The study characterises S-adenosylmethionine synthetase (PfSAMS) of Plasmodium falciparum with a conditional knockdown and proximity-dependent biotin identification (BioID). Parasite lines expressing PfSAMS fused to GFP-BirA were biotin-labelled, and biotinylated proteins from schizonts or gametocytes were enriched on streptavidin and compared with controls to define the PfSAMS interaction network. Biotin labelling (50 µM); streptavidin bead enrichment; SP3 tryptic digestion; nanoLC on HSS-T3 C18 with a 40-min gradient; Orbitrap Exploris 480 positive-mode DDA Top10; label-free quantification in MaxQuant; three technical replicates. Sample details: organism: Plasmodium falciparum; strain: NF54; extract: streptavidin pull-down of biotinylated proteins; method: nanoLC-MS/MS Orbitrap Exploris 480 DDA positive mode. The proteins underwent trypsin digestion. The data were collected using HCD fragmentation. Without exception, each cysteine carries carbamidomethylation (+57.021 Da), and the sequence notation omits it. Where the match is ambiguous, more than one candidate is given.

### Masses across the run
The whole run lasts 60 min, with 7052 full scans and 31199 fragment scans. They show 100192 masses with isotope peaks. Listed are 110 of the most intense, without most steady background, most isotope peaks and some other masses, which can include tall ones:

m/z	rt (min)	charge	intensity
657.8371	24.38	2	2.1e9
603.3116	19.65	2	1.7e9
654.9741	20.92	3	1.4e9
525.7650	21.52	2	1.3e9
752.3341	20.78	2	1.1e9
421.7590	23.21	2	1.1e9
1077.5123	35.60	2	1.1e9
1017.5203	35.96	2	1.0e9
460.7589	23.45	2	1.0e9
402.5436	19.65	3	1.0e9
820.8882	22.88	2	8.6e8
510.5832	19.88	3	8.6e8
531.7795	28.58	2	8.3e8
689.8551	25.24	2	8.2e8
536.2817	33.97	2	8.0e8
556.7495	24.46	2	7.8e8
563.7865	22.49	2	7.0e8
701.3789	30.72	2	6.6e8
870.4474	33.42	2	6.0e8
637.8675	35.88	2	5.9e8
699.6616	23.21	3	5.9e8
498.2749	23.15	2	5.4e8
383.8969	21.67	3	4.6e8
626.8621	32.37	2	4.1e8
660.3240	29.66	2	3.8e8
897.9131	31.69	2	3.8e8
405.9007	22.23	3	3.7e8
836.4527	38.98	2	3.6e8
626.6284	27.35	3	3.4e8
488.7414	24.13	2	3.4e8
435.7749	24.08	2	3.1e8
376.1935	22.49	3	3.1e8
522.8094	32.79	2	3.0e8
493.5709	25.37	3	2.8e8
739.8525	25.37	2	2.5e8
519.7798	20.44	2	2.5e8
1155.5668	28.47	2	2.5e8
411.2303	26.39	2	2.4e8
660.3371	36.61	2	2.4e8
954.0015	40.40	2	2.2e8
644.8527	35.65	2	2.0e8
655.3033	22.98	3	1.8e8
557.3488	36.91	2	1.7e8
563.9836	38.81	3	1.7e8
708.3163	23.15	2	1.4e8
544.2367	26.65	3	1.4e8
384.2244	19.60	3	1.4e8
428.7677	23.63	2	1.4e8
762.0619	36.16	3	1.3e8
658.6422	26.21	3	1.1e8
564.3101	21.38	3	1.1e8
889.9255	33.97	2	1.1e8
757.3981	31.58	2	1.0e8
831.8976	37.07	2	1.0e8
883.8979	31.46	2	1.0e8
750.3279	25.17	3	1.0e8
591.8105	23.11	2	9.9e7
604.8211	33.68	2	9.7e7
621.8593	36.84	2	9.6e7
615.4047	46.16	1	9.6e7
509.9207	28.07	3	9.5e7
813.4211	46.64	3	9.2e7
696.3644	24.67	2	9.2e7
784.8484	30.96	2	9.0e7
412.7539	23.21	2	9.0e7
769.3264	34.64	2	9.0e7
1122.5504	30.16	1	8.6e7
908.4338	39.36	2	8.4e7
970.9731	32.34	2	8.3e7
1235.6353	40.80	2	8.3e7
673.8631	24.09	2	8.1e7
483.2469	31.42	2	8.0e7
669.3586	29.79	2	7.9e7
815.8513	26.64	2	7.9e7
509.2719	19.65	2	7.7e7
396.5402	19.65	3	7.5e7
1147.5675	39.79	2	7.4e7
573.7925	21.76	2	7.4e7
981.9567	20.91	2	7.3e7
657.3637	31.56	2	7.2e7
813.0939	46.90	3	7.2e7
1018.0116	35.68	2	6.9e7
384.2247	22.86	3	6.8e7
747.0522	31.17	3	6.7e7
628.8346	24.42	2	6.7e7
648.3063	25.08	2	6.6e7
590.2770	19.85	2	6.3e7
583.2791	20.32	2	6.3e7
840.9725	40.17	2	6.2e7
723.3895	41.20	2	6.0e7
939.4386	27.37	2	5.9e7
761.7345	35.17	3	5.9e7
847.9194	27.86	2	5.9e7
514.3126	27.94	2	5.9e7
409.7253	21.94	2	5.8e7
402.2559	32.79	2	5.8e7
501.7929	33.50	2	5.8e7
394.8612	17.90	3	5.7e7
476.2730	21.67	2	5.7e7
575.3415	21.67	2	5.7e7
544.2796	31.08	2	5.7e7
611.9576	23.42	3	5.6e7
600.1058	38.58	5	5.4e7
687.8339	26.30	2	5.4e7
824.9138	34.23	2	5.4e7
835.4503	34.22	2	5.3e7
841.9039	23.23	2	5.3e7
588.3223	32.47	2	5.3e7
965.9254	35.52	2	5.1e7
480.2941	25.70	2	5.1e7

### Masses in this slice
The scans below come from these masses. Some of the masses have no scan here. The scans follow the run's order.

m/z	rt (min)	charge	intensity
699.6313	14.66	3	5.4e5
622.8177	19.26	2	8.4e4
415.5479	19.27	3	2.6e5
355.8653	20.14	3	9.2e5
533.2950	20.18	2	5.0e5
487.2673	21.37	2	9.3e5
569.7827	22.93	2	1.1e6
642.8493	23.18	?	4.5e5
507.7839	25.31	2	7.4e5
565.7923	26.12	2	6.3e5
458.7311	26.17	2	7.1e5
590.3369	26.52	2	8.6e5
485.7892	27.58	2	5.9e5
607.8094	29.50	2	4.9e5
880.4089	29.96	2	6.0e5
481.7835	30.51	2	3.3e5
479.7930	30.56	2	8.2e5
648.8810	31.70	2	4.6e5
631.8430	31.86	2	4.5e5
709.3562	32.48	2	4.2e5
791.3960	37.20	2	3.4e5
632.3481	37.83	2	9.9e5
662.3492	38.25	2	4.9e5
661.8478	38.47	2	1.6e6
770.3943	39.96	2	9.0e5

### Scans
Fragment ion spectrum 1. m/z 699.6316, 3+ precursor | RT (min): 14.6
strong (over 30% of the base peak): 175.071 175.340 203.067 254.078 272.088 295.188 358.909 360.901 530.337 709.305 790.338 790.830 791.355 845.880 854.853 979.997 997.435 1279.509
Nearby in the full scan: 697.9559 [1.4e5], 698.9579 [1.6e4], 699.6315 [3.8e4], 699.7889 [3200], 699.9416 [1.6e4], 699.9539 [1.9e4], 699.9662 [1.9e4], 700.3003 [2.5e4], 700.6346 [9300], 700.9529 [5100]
Proposed sequence: EGTTQHSTGAGDHCYYQGK
Match confidence: tentative
Fragment ions: [(790.830, "y14²⁺"), (854.853, "y15²⁺ +Q"), (1279.509, "b13")]

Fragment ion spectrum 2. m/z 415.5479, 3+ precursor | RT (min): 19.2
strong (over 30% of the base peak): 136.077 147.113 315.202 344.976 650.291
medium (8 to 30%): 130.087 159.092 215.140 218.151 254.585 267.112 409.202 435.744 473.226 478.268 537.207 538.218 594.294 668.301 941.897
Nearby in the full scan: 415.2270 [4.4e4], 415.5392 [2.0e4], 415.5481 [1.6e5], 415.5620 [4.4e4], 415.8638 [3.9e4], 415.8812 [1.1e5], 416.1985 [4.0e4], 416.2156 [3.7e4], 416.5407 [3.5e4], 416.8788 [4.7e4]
Proposed sequence: DQHSSLVYPAK
Match confidence: firm
Fragment ions: [(147.113, "y1 +K"), (218.151, "y2 +A"), (315.202, "y3 +P"), (478.268, "y4 +Y"), (668.301, "b6"), (130.087, "y1-NH3"), (537.207, "b5-H2O"), (650.291, "b6-H2O"), (136.077, "Imm-Y")]

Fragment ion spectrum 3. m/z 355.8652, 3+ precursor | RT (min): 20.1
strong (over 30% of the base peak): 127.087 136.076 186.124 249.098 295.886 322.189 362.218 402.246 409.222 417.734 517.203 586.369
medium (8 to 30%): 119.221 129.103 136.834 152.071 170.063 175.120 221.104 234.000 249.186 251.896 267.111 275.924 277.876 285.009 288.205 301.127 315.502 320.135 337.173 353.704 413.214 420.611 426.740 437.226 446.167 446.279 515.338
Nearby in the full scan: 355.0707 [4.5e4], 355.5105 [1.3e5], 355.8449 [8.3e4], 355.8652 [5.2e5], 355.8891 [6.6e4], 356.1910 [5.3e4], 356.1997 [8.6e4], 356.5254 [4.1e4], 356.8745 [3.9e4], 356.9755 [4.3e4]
Proposed sequence: NVEHALNLR
Match confidence: firm
Fragment ions: [(175.120, "y1 +R"), (288.205, "y2 +L"), (402.246, "y3 +N"), (515.338, "y4 +L"), (586.369, "y5 +A"), (362.218, "y6²⁺ +H"), (426.740, "y7²⁺ +E"), (353.704, "y6-NH3²⁺"), (417.734, "y7-H2O²⁺"), (186.124, "a2"), (322.189, "HAL internal")]

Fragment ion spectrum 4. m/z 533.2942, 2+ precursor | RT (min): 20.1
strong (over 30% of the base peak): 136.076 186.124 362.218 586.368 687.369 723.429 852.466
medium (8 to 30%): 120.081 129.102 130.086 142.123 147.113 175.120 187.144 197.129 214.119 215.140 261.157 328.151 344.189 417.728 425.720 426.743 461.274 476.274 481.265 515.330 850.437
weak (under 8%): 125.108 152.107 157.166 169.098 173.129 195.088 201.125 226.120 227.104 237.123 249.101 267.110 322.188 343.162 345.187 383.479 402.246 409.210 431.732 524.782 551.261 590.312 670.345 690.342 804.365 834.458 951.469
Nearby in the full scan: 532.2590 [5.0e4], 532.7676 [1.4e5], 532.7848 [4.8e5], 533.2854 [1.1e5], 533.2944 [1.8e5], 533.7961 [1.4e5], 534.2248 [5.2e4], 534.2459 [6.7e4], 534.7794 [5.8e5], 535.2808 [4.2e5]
The same neutral mass as scan 3, at another charge and at about the same time. Recurring here: that scan's y1, y3, y4, y5, y6²⁺ and y7²⁺.
Proposed sequence: NVEHALNLR
Match confidence: firm
Fragment ions: [(175.120, "y1 +R"), (402.246, "y3 +NL"), (515.330, "y4 +L"), (586.368, "y5 +A"), (723.429, "y6 +H"), (362.218, "y6²⁺"), (852.466, "y7 +E"), (426.743, "y7²⁺"), (476.274, "y8²⁺ +V"), (214.119, "b2 +NV"), (343.162, "b3 +E"), (551.261, "b5 +HA"), (834.458, "y7-H2O"), (417.728, "y7-H2O²⁺"), (186.124, "a2"), (524.782, "prec-NH3²⁺"), (322.188, "HAL internal")]

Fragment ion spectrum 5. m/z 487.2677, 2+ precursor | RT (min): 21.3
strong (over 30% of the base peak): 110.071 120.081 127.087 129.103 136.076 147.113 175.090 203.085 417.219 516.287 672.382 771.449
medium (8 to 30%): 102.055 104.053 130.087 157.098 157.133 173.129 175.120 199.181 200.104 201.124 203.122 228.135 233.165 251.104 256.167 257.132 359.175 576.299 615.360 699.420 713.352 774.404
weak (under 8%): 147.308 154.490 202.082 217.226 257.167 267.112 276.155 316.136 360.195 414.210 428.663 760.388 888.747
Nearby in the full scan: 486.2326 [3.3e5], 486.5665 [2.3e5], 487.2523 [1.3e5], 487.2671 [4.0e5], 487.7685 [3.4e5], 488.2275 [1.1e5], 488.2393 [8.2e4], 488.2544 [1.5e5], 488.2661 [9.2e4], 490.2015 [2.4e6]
Proposed sequence: AMVGVVGAGGR
Match confidence: firm
Fragment ions: [(175.120, "y1 +R"), (360.195, "y4 +AGG"), (417.219, "y5 +G"), (516.287, "y6 +V"), (615.360, "y7 +V"), (672.382, "y8 +G"), (771.449, "y9 +V"), (203.085, "b2 +AM"), (359.175, "b4 +VG"), (175.090, "a2"), (129.103, "VG-CO internal"), (157.098, "VG internal"), (228.135, "VGA internal"), (256.167, "VGV internal"), (104.053, "Imm-M")]

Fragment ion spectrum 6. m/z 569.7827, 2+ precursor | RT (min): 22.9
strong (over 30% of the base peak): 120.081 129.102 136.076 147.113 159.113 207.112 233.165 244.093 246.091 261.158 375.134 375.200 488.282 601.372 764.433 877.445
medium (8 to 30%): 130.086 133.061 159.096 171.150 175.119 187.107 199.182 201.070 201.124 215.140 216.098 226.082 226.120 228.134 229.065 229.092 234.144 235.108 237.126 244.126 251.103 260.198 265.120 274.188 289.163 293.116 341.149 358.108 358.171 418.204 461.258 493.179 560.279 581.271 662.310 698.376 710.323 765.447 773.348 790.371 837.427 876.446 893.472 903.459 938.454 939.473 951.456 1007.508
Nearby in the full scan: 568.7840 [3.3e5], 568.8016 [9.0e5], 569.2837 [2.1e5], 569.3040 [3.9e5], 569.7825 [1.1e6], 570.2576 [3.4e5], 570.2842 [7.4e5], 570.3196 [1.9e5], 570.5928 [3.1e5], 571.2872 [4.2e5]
Proposed sequence: MNEYILNNK
Match confidence: firm
Fragment ions: [(147.113, "y1 +K"), (261.158, "y2 +N"), (375.200, "y3 +N"), (488.282, "y4 +L"), (601.372, "y5 +I"), (764.433, "y6 +Y"), (893.472, "y7 +E"), (1007.508, "y8 +N"), (246.091, "b2 +MN"), (375.134, "b3 +E"), (129.102, "y1-H2O"), (130.086, "y1-NH3"), (244.126, "y2-NH3"), (358.171, "y3-NH3"), (876.446, "y7-NH3"), (229.065, "b2-NH3"), (358.108, "b3-NH3"), (136.076, "Imm-Y")]

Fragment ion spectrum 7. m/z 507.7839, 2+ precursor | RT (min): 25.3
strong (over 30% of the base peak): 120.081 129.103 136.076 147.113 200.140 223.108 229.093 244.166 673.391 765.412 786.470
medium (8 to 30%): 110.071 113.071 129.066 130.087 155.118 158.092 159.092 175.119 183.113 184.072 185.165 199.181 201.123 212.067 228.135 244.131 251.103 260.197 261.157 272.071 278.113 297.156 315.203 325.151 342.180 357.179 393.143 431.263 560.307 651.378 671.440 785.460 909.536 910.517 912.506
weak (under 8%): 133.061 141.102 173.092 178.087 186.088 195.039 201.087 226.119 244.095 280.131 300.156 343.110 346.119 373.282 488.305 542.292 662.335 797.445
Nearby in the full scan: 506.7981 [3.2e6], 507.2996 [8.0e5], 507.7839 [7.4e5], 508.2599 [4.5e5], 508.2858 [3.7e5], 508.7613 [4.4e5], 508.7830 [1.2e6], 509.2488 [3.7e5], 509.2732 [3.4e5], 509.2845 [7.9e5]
Proposed sequence: NNLLEGINK
Match confidence: firm
Fragment ions: [(147.113, "y1 +K"), (261.157, "y2 +N"), (431.263, "y4 +GI"), (560.307, "y5 +E"), (673.391, "y6 +L"), (786.470, "y7 +L"), (229.093, "b2 +NN"), (342.180, "b3 +L"), (129.103, "y1-H2O"), (130.087, "y1-NH3"), (244.131, "y2-NH3"), (542.292, "y5-H2O"), (212.067, "b2-NH3"), (325.151, "b3-NH3"), (300.156, "LEG internal")]

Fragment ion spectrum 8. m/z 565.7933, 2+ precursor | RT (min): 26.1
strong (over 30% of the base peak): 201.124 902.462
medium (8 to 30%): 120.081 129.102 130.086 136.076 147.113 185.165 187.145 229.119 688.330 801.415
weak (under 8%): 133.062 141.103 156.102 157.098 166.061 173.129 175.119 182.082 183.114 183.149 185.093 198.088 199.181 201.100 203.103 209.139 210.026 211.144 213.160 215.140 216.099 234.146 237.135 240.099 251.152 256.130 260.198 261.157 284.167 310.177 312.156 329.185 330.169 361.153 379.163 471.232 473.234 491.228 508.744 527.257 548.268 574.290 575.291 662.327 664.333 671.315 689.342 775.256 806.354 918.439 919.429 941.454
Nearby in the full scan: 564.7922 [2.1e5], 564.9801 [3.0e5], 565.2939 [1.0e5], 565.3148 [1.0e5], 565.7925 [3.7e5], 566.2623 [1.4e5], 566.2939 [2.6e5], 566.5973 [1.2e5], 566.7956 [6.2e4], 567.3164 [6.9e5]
Proposed sequence: DITINTYYK
Match confidence: firm
Fragment ions: [(147.113, "y1 +K"), (310.177, "y2 +Y"), (574.290, "y4 +TY"), (688.330, "y5 +N"), (801.415, "y6 +I"), (902.462, "y7 +T"), (229.119, "b2 +DI"), (330.169, "b3 +T"), (129.102, "y1-H2O"), (130.086, "y1-NH3"), (312.156, "b3-H2O"), (201.124, "a2"), (187.145, "IT-CO internal"), (198.088, "NT-H2O internal"), (215.140, "IT internal"), (216.099, "NT internal"), (329.185, "TIN internal"), (361.153, "NTY-H2O internal"), (379.163, "NTY internal"), (136.076, "Imm-Y")]

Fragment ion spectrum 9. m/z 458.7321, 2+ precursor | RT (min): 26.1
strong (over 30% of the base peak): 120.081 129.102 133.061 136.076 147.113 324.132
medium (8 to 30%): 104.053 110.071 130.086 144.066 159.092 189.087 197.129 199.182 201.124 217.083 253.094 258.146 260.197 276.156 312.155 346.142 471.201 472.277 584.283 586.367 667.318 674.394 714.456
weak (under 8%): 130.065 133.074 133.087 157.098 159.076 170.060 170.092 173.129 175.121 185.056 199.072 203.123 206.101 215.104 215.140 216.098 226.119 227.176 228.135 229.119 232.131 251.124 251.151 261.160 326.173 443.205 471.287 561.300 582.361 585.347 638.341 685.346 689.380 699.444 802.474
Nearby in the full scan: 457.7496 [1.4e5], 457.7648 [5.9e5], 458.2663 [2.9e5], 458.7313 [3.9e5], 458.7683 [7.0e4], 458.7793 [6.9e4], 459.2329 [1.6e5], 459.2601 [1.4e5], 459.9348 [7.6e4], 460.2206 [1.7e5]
Proposed sequence: DHAFLTVN
Match confidence: firm
Fragment ions: [(133.061, "y1 +N"), (232.131, "y2 +V"), (253.094, "b2 +DH"), (324.132, "b3 +A"), (471.201, "b4 +F"), (584.283, "b5 +L"), (215.104, "y2-NH3"), (667.318, "b6-H2O"), (443.205, "a4"), (110.071, "Imm-H"), (120.081, "Imm-F")]

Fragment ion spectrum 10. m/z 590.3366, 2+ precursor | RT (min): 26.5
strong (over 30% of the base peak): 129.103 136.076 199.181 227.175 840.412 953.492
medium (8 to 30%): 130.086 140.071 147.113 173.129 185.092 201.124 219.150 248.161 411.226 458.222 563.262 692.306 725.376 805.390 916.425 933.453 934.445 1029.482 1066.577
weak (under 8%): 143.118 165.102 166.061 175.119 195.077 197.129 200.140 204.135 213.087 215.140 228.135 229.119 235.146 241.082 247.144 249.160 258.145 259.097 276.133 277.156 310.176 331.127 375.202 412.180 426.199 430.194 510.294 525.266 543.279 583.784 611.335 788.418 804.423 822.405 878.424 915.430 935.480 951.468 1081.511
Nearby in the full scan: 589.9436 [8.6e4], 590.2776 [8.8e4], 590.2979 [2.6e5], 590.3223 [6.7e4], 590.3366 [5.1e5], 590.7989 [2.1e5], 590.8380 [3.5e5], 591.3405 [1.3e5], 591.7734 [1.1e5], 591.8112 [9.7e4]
Proposed sequence: ILIDNTVYTK
Match confidence: firm
Fragment ions: [(147.113, "y1 +K"), (248.161, "y2 +T"), (411.226, "y3 +Y"), (510.294, "y4 +V"), (611.335, "y5 +T"), (725.376, "y6 +N"), (840.412, "y7 +D"), (953.492, "y8 +I"), (1066.577, "y9 +L"), (227.175, "b2 +IL"), (129.103, "y1-H2O"), (130.086, "y1-NH3"), (822.405, "y7-H2O"), (935.480, "y8-H2O"), (199.181, "a2"), (173.129, "TV-CO internal"), (201.124, "TV internal"), (229.119, "ID internal"), (331.127, "DNT internal"), (430.194, "DNTV internal"), (136.076, "Imm-Y")]
Further peaks fit a co-eluting peptide: VFQIEEQMR (2+, m/z 590.30): y1 175.119, b2 247.144, b3 375.202, y4 563.262, y5 692.306, y6 805.390

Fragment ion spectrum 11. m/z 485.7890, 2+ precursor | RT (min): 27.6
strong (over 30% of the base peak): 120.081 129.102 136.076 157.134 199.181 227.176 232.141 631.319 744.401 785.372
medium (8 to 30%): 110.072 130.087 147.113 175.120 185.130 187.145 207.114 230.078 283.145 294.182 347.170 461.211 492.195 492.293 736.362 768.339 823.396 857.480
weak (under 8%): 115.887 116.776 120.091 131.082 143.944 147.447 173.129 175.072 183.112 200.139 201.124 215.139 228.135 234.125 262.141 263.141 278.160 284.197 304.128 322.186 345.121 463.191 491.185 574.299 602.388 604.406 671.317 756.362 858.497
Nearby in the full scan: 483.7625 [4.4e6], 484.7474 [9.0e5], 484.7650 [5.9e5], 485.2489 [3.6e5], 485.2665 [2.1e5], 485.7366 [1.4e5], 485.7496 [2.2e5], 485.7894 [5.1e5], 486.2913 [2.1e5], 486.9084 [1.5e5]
Proposed sequence: IIIGLNDGR
Match confidence: firm
Fragment ions: [(175.120, "y1 +R"), (232.141, "y2 +G"), (347.170, "y3 +D"), (461.211, "y4 +N"), (574.299, "y5 +L"), (631.319, "y6 +G"), (744.401, "y7 +I"), (857.480, "y8 +I"), (227.176, "b2 +II"), (199.181, "a2"), (284.197, "IIG internal")]

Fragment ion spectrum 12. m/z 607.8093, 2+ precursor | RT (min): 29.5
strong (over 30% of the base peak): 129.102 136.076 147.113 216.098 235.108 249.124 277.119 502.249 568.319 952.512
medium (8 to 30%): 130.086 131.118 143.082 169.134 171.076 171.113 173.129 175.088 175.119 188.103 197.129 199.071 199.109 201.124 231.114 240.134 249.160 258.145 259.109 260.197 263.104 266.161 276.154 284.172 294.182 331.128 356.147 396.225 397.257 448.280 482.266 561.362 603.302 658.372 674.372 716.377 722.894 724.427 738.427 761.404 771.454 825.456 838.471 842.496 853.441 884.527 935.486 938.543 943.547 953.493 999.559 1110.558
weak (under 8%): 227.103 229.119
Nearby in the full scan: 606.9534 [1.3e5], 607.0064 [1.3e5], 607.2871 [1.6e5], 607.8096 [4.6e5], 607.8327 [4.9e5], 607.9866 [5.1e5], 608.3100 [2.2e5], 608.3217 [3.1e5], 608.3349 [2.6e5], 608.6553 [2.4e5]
Proposed sequence: DFNNYISTIK
Match confidence: firm
Fragment ions: [(147.113, "y1 +K"), (260.197, "y2 +I"), (448.280, "y4 +ST"), (561.362, "y5 +I"), (724.427, "y6 +Y"), (838.471, "y7 +N"), (952.512, "y8 +N"), (263.104, "b2 +DF"), (129.102, "y1-H2O"), (130.086, "y1-NH3"), (935.486, "y8-NH3"), (235.108, "a2"), (136.076, "Imm-Y")]
Further peaks fit a co-eluting peptide: NTDIINFIHK (2+, m/z 607.83): b2 216.098, y2 284.172, b3 331.128, y3 397.257, y5 658.372, y6 771.454

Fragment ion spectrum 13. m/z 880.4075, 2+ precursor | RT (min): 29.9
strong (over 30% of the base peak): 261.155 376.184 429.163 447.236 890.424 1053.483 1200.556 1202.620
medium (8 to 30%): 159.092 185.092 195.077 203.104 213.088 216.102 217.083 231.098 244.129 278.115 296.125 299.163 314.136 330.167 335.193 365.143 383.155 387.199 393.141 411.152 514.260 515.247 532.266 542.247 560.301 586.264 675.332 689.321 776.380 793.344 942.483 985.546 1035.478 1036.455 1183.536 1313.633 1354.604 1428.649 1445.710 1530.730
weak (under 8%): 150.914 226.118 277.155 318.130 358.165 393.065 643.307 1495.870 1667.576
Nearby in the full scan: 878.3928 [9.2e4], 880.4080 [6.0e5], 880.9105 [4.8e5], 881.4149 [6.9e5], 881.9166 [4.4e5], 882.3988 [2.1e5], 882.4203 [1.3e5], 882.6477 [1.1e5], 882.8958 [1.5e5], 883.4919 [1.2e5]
Proposed sequence: ETTDLFYNTDLADNK
Match confidence: firm
Fragment ions: [(261.155, "y2 +NK"), (376.184, "y3 +D"), (560.301, "y5 +LA"), (675.332, "y6 +D"), (776.380, "y7 +T"), (890.424, "y8 +N"), (1053.483, "y9 +Y"), (1200.556, "y10 +F"), (1313.633, "y11 +L"), (231.098, "b2 +ET"), (244.129, "y2-NH3"), (1035.478, "y9-H2O"), (1036.455, "y9-NH3"), (1183.536, "y10-NH3"), (213.088, "b2-H2O"), (314.136, "b3-H2O"), (429.163, "b4-H2O"), (542.247, "b5-H2O"), (689.321, "b6-H2O"), (203.104, "a2"), (217.083, "TD internal"), (278.115, "YN internal"), (318.130, "TTD internal"), (330.167, "TDL internal")]

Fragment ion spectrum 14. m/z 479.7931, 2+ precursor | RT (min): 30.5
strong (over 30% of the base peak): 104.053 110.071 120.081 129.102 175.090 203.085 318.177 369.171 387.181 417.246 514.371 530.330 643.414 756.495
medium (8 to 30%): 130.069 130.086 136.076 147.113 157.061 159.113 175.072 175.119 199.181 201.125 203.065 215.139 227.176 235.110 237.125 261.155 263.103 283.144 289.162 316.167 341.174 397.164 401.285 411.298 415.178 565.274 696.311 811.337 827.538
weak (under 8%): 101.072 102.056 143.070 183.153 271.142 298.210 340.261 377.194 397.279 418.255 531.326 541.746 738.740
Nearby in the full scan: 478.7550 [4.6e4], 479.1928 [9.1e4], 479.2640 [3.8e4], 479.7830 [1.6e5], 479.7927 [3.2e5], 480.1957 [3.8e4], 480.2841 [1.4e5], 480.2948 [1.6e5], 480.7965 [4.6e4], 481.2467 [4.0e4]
Proposed sequence: MALVIQVGK
Match confidence: good
Fragment ions: [(147.113, "y1 +K"), (643.414, "y6"), (756.495, "y7 +L"), (827.538, "y8 +A"), (203.085, "b2 +MA"), (316.167, "b3 +L"), (129.102, "y1-H2O"), (130.086, "y1-NH3"), (175.090, "a2"), (397.279, "ALVI internal"), (101.072, "Imm-Q"), (104.053, "Imm-M")]

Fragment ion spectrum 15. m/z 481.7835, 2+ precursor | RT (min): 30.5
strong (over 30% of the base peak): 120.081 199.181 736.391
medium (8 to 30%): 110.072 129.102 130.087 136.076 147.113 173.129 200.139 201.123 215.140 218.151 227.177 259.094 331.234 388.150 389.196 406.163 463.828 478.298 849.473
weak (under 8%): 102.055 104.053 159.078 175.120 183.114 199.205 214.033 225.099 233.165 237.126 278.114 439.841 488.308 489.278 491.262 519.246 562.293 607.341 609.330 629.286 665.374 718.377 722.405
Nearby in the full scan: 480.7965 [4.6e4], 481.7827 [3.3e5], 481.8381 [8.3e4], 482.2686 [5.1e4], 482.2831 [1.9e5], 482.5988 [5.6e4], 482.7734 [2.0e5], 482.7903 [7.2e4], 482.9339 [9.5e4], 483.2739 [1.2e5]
Proposed sequence: LIEEFLAK
Match confidence: firm
Fragment ions: [(147.113, "y1 +K"), (218.151, "y2 +A"), (331.234, "y3 +L"), (478.298, "y4 +F"), (607.341, "y5 +E"), (736.391, "y6 +E"), (849.473, "y7 +I"), (227.177, "b2 +LI"), (129.102, "y1-H2O"), (130.087, "y1-NH3"), (200.139, "y2-H2O"), (201.123, "y2-NH3"), (718.377, "y6-H2O"), (199.181, "a2"), (259.094, "EE internal"), (388.150, "EEF-H2O internal"), (406.163, "EEF internal"), (519.246, "IEEF internal"), (102.055, "Imm-E"), (120.081, "Imm-F")]

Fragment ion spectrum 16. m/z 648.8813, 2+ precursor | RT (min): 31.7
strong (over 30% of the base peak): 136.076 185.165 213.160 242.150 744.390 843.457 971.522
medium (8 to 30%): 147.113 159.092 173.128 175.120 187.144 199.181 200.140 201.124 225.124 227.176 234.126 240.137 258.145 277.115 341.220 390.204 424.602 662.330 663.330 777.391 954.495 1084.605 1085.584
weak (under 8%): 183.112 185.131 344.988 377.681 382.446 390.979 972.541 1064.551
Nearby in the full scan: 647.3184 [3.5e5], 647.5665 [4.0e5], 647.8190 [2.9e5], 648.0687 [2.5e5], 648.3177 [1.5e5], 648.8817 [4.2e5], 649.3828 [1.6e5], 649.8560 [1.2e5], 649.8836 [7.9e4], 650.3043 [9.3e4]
Proposed sequence: LVIQVPEETIR
Match confidence: firm
Fragment ions: [(175.120, "y1 +R"), (744.390, "y6"), (843.457, "y7 +V"), (971.522, "y8 +Q"), (1084.605, "y9 +I"), (213.160, "b2 +LV"), (954.495, "y8-NH3"), (185.165, "a2"), (242.150, "IQ internal"), (341.220, "VIQ internal")]

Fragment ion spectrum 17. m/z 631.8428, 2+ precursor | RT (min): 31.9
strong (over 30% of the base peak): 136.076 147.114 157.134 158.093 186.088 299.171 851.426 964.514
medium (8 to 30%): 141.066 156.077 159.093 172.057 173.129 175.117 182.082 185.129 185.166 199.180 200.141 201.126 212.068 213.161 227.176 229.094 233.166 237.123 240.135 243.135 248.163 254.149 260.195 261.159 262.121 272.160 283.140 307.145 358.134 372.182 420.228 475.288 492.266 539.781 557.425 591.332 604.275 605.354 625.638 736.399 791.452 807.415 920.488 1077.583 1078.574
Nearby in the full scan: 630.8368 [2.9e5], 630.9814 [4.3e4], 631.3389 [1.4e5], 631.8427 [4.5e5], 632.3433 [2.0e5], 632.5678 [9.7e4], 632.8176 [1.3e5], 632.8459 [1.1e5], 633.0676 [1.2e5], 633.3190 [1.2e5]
Proposed sequence: NAILDNFNITK
Match confidence: firm
Fragment ions: [(147.114, "y1 +K"), (248.163, "y2 +T"), (475.288, "y4 +NI"), (736.399, "y6 +NF"), (851.426, "y7 +D"), (964.514, "y8 +L"), (1077.583, "y9 +I"), (186.088, "b2 +NA"), (299.171, "b3 +I"), (158.093, "a2"), (157.134, "AI-CO internal"), (185.129, "AI internal"), (199.180, "IL-CO internal"), (227.176, "IL internal"), (262.121, "NF internal")]

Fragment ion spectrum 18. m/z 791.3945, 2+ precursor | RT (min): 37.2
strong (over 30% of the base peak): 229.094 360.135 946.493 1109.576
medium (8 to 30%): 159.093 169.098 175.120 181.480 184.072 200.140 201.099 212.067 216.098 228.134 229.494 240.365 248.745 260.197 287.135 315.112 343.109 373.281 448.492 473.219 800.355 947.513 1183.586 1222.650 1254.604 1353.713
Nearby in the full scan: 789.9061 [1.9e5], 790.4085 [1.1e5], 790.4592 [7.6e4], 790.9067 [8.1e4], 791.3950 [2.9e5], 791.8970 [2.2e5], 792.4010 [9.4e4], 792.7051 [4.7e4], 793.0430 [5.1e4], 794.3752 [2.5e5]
Proposed sequence: NNMLYNDMNVLLK
Match confidence: firm
Fragment ions: [(260.197, "y2 +LK"), (373.281, "y3 +L"), (946.493, "y8"), (1109.576, "y9 +Y"), (1222.650, "y10 +L"), (229.094, "b2 +NN"), (360.135, "b3 +M"), (473.219, "b4 +L"), (212.067, "b2-NH3"), (343.109, "b3-NH3"), (201.099, "a2")]

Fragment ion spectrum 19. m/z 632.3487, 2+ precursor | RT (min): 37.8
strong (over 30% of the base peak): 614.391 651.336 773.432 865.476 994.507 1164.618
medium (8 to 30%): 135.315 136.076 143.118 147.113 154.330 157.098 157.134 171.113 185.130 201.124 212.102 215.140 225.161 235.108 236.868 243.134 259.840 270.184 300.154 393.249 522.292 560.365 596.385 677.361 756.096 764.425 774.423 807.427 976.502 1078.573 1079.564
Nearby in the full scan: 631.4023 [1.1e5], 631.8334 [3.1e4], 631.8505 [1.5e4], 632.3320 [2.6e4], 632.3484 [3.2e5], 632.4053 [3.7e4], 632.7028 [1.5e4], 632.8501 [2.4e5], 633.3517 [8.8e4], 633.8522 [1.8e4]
Proposed sequence: VGIETLEEFVK
Match confidence: firm
Fragment ions: [(147.113, "y1 +K"), (393.249, "y3 +FV"), (522.292, "y4 +E"), (651.336, "y5 +E"), (764.425, "y6 +L"), (865.476, "y7 +T"), (994.507, "y8 +E"), (1164.618, "y10 +GI"), (157.098, "b2 +VG"), (270.184, "b3 +I"), (976.502, "y8-H2O"), (143.118, "GI-CO internal"), (171.113, "GI internal"), (215.140, "TL internal"), (243.134, "IE internal"), (300.154, "GIE internal")]

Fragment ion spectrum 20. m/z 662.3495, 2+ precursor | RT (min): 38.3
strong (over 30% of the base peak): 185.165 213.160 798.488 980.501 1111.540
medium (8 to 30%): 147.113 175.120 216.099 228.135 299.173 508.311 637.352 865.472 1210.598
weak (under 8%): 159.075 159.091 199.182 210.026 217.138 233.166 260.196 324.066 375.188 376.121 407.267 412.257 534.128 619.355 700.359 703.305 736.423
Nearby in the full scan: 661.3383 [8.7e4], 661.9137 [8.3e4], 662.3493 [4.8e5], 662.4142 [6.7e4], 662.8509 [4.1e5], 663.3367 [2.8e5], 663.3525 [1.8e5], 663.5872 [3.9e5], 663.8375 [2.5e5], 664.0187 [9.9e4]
Proposed sequence: LVMDEVETFLK
Match confidence: firm
Fragment ions: [(147.113, "y1 +K"), (260.196, "y2 +L"), (407.267, "y3 +F"), (508.311, "y4 +T"), (637.352, "y5 +E"), (736.423, "y6 +V"), (865.472, "y7 +E"), (980.501, "y8 +D"), (1111.540, "y9 +M"), (1210.598, "y10 +V"), (213.160, "b2 +LV"), (619.355, "y5-H2O"), (185.165, "a2"), (376.121, "MDE internal")]

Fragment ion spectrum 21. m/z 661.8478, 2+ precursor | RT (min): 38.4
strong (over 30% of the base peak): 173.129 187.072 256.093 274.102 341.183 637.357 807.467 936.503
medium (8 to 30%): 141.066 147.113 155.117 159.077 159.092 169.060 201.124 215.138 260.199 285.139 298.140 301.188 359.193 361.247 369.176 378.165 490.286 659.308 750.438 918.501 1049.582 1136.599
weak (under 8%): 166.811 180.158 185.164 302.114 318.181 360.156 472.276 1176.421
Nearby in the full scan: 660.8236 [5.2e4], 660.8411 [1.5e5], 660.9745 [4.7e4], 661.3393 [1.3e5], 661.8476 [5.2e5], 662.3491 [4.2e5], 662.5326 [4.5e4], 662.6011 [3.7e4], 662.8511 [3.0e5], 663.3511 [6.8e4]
Proposed sequence: ADSIEGIFETLK
Match confidence: firm
Fragment ions: [(147.113, "y1 +K"), (260.199, "y2 +L"), (361.247, "y3 +T"), (490.286, "y4 +E"), (637.357, "y5 +F"), (750.438, "y6 +I"), (807.467, "y7 +G"), (936.503, "y8 +E"), (1049.582, "y9 +I"), (1136.599, "y10 +S"), (187.072, "b2 +AD"), (274.102, "b3 +S"), (472.276, "y4-H2O"), (918.501, "y8-H2O"), (169.060, "b2-H2O"), (256.093, "b3-H2O"), (369.176, "b4-H2O"), (159.077, "a2"), (173.129, "SI-CO internal"), (201.124, "SI internal"), (215.138, "TL internal"), (318.181, "GIF internal"), (360.156, "FET-H2O internal"), (378.165, "FET internal")]

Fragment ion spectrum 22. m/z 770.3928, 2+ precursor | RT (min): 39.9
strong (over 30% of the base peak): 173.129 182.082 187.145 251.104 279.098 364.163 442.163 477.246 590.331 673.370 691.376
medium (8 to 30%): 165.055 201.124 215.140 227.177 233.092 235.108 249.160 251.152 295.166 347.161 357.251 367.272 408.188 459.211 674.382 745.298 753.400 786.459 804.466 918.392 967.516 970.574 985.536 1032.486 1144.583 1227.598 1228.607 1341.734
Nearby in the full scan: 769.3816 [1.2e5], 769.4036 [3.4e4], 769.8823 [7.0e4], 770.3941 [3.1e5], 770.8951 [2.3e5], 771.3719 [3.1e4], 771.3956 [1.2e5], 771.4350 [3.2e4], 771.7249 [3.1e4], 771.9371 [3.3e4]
Proposed sequence: no reliable match

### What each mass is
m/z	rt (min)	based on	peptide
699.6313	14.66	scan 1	EGTTQHSTGAGDHCYYQGK (uncertain)
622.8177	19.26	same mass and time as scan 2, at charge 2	DQHSSLVYPAK
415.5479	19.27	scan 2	DQHSSLVYPAK
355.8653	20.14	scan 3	NVEHALNLR
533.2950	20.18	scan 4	NVEHALNLR
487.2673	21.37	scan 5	AMVGVVGAGGR
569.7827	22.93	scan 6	MNEYILNNK
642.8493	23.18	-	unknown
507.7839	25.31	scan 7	NNLLEGINK
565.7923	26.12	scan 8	DITINTYYK
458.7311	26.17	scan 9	DHAFLTVN
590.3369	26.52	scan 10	ILIDNTVYTK
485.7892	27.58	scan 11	IIIGLNDGR
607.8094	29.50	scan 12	DFNNYISTIK
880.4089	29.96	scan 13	ETTDLFYNTDLADNK
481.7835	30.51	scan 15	LIEEFLAK
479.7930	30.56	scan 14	MALVIQVGK
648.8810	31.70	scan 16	LVIQVPEETIR
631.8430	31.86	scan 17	NAILDNFNITK
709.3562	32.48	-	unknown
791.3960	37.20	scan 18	NNMLYNDMNVLLK
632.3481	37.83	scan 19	VGIETLEEFVK
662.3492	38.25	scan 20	LVMDEVETFLK
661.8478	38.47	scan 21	ADSIEGIFETLK
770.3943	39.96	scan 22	unknown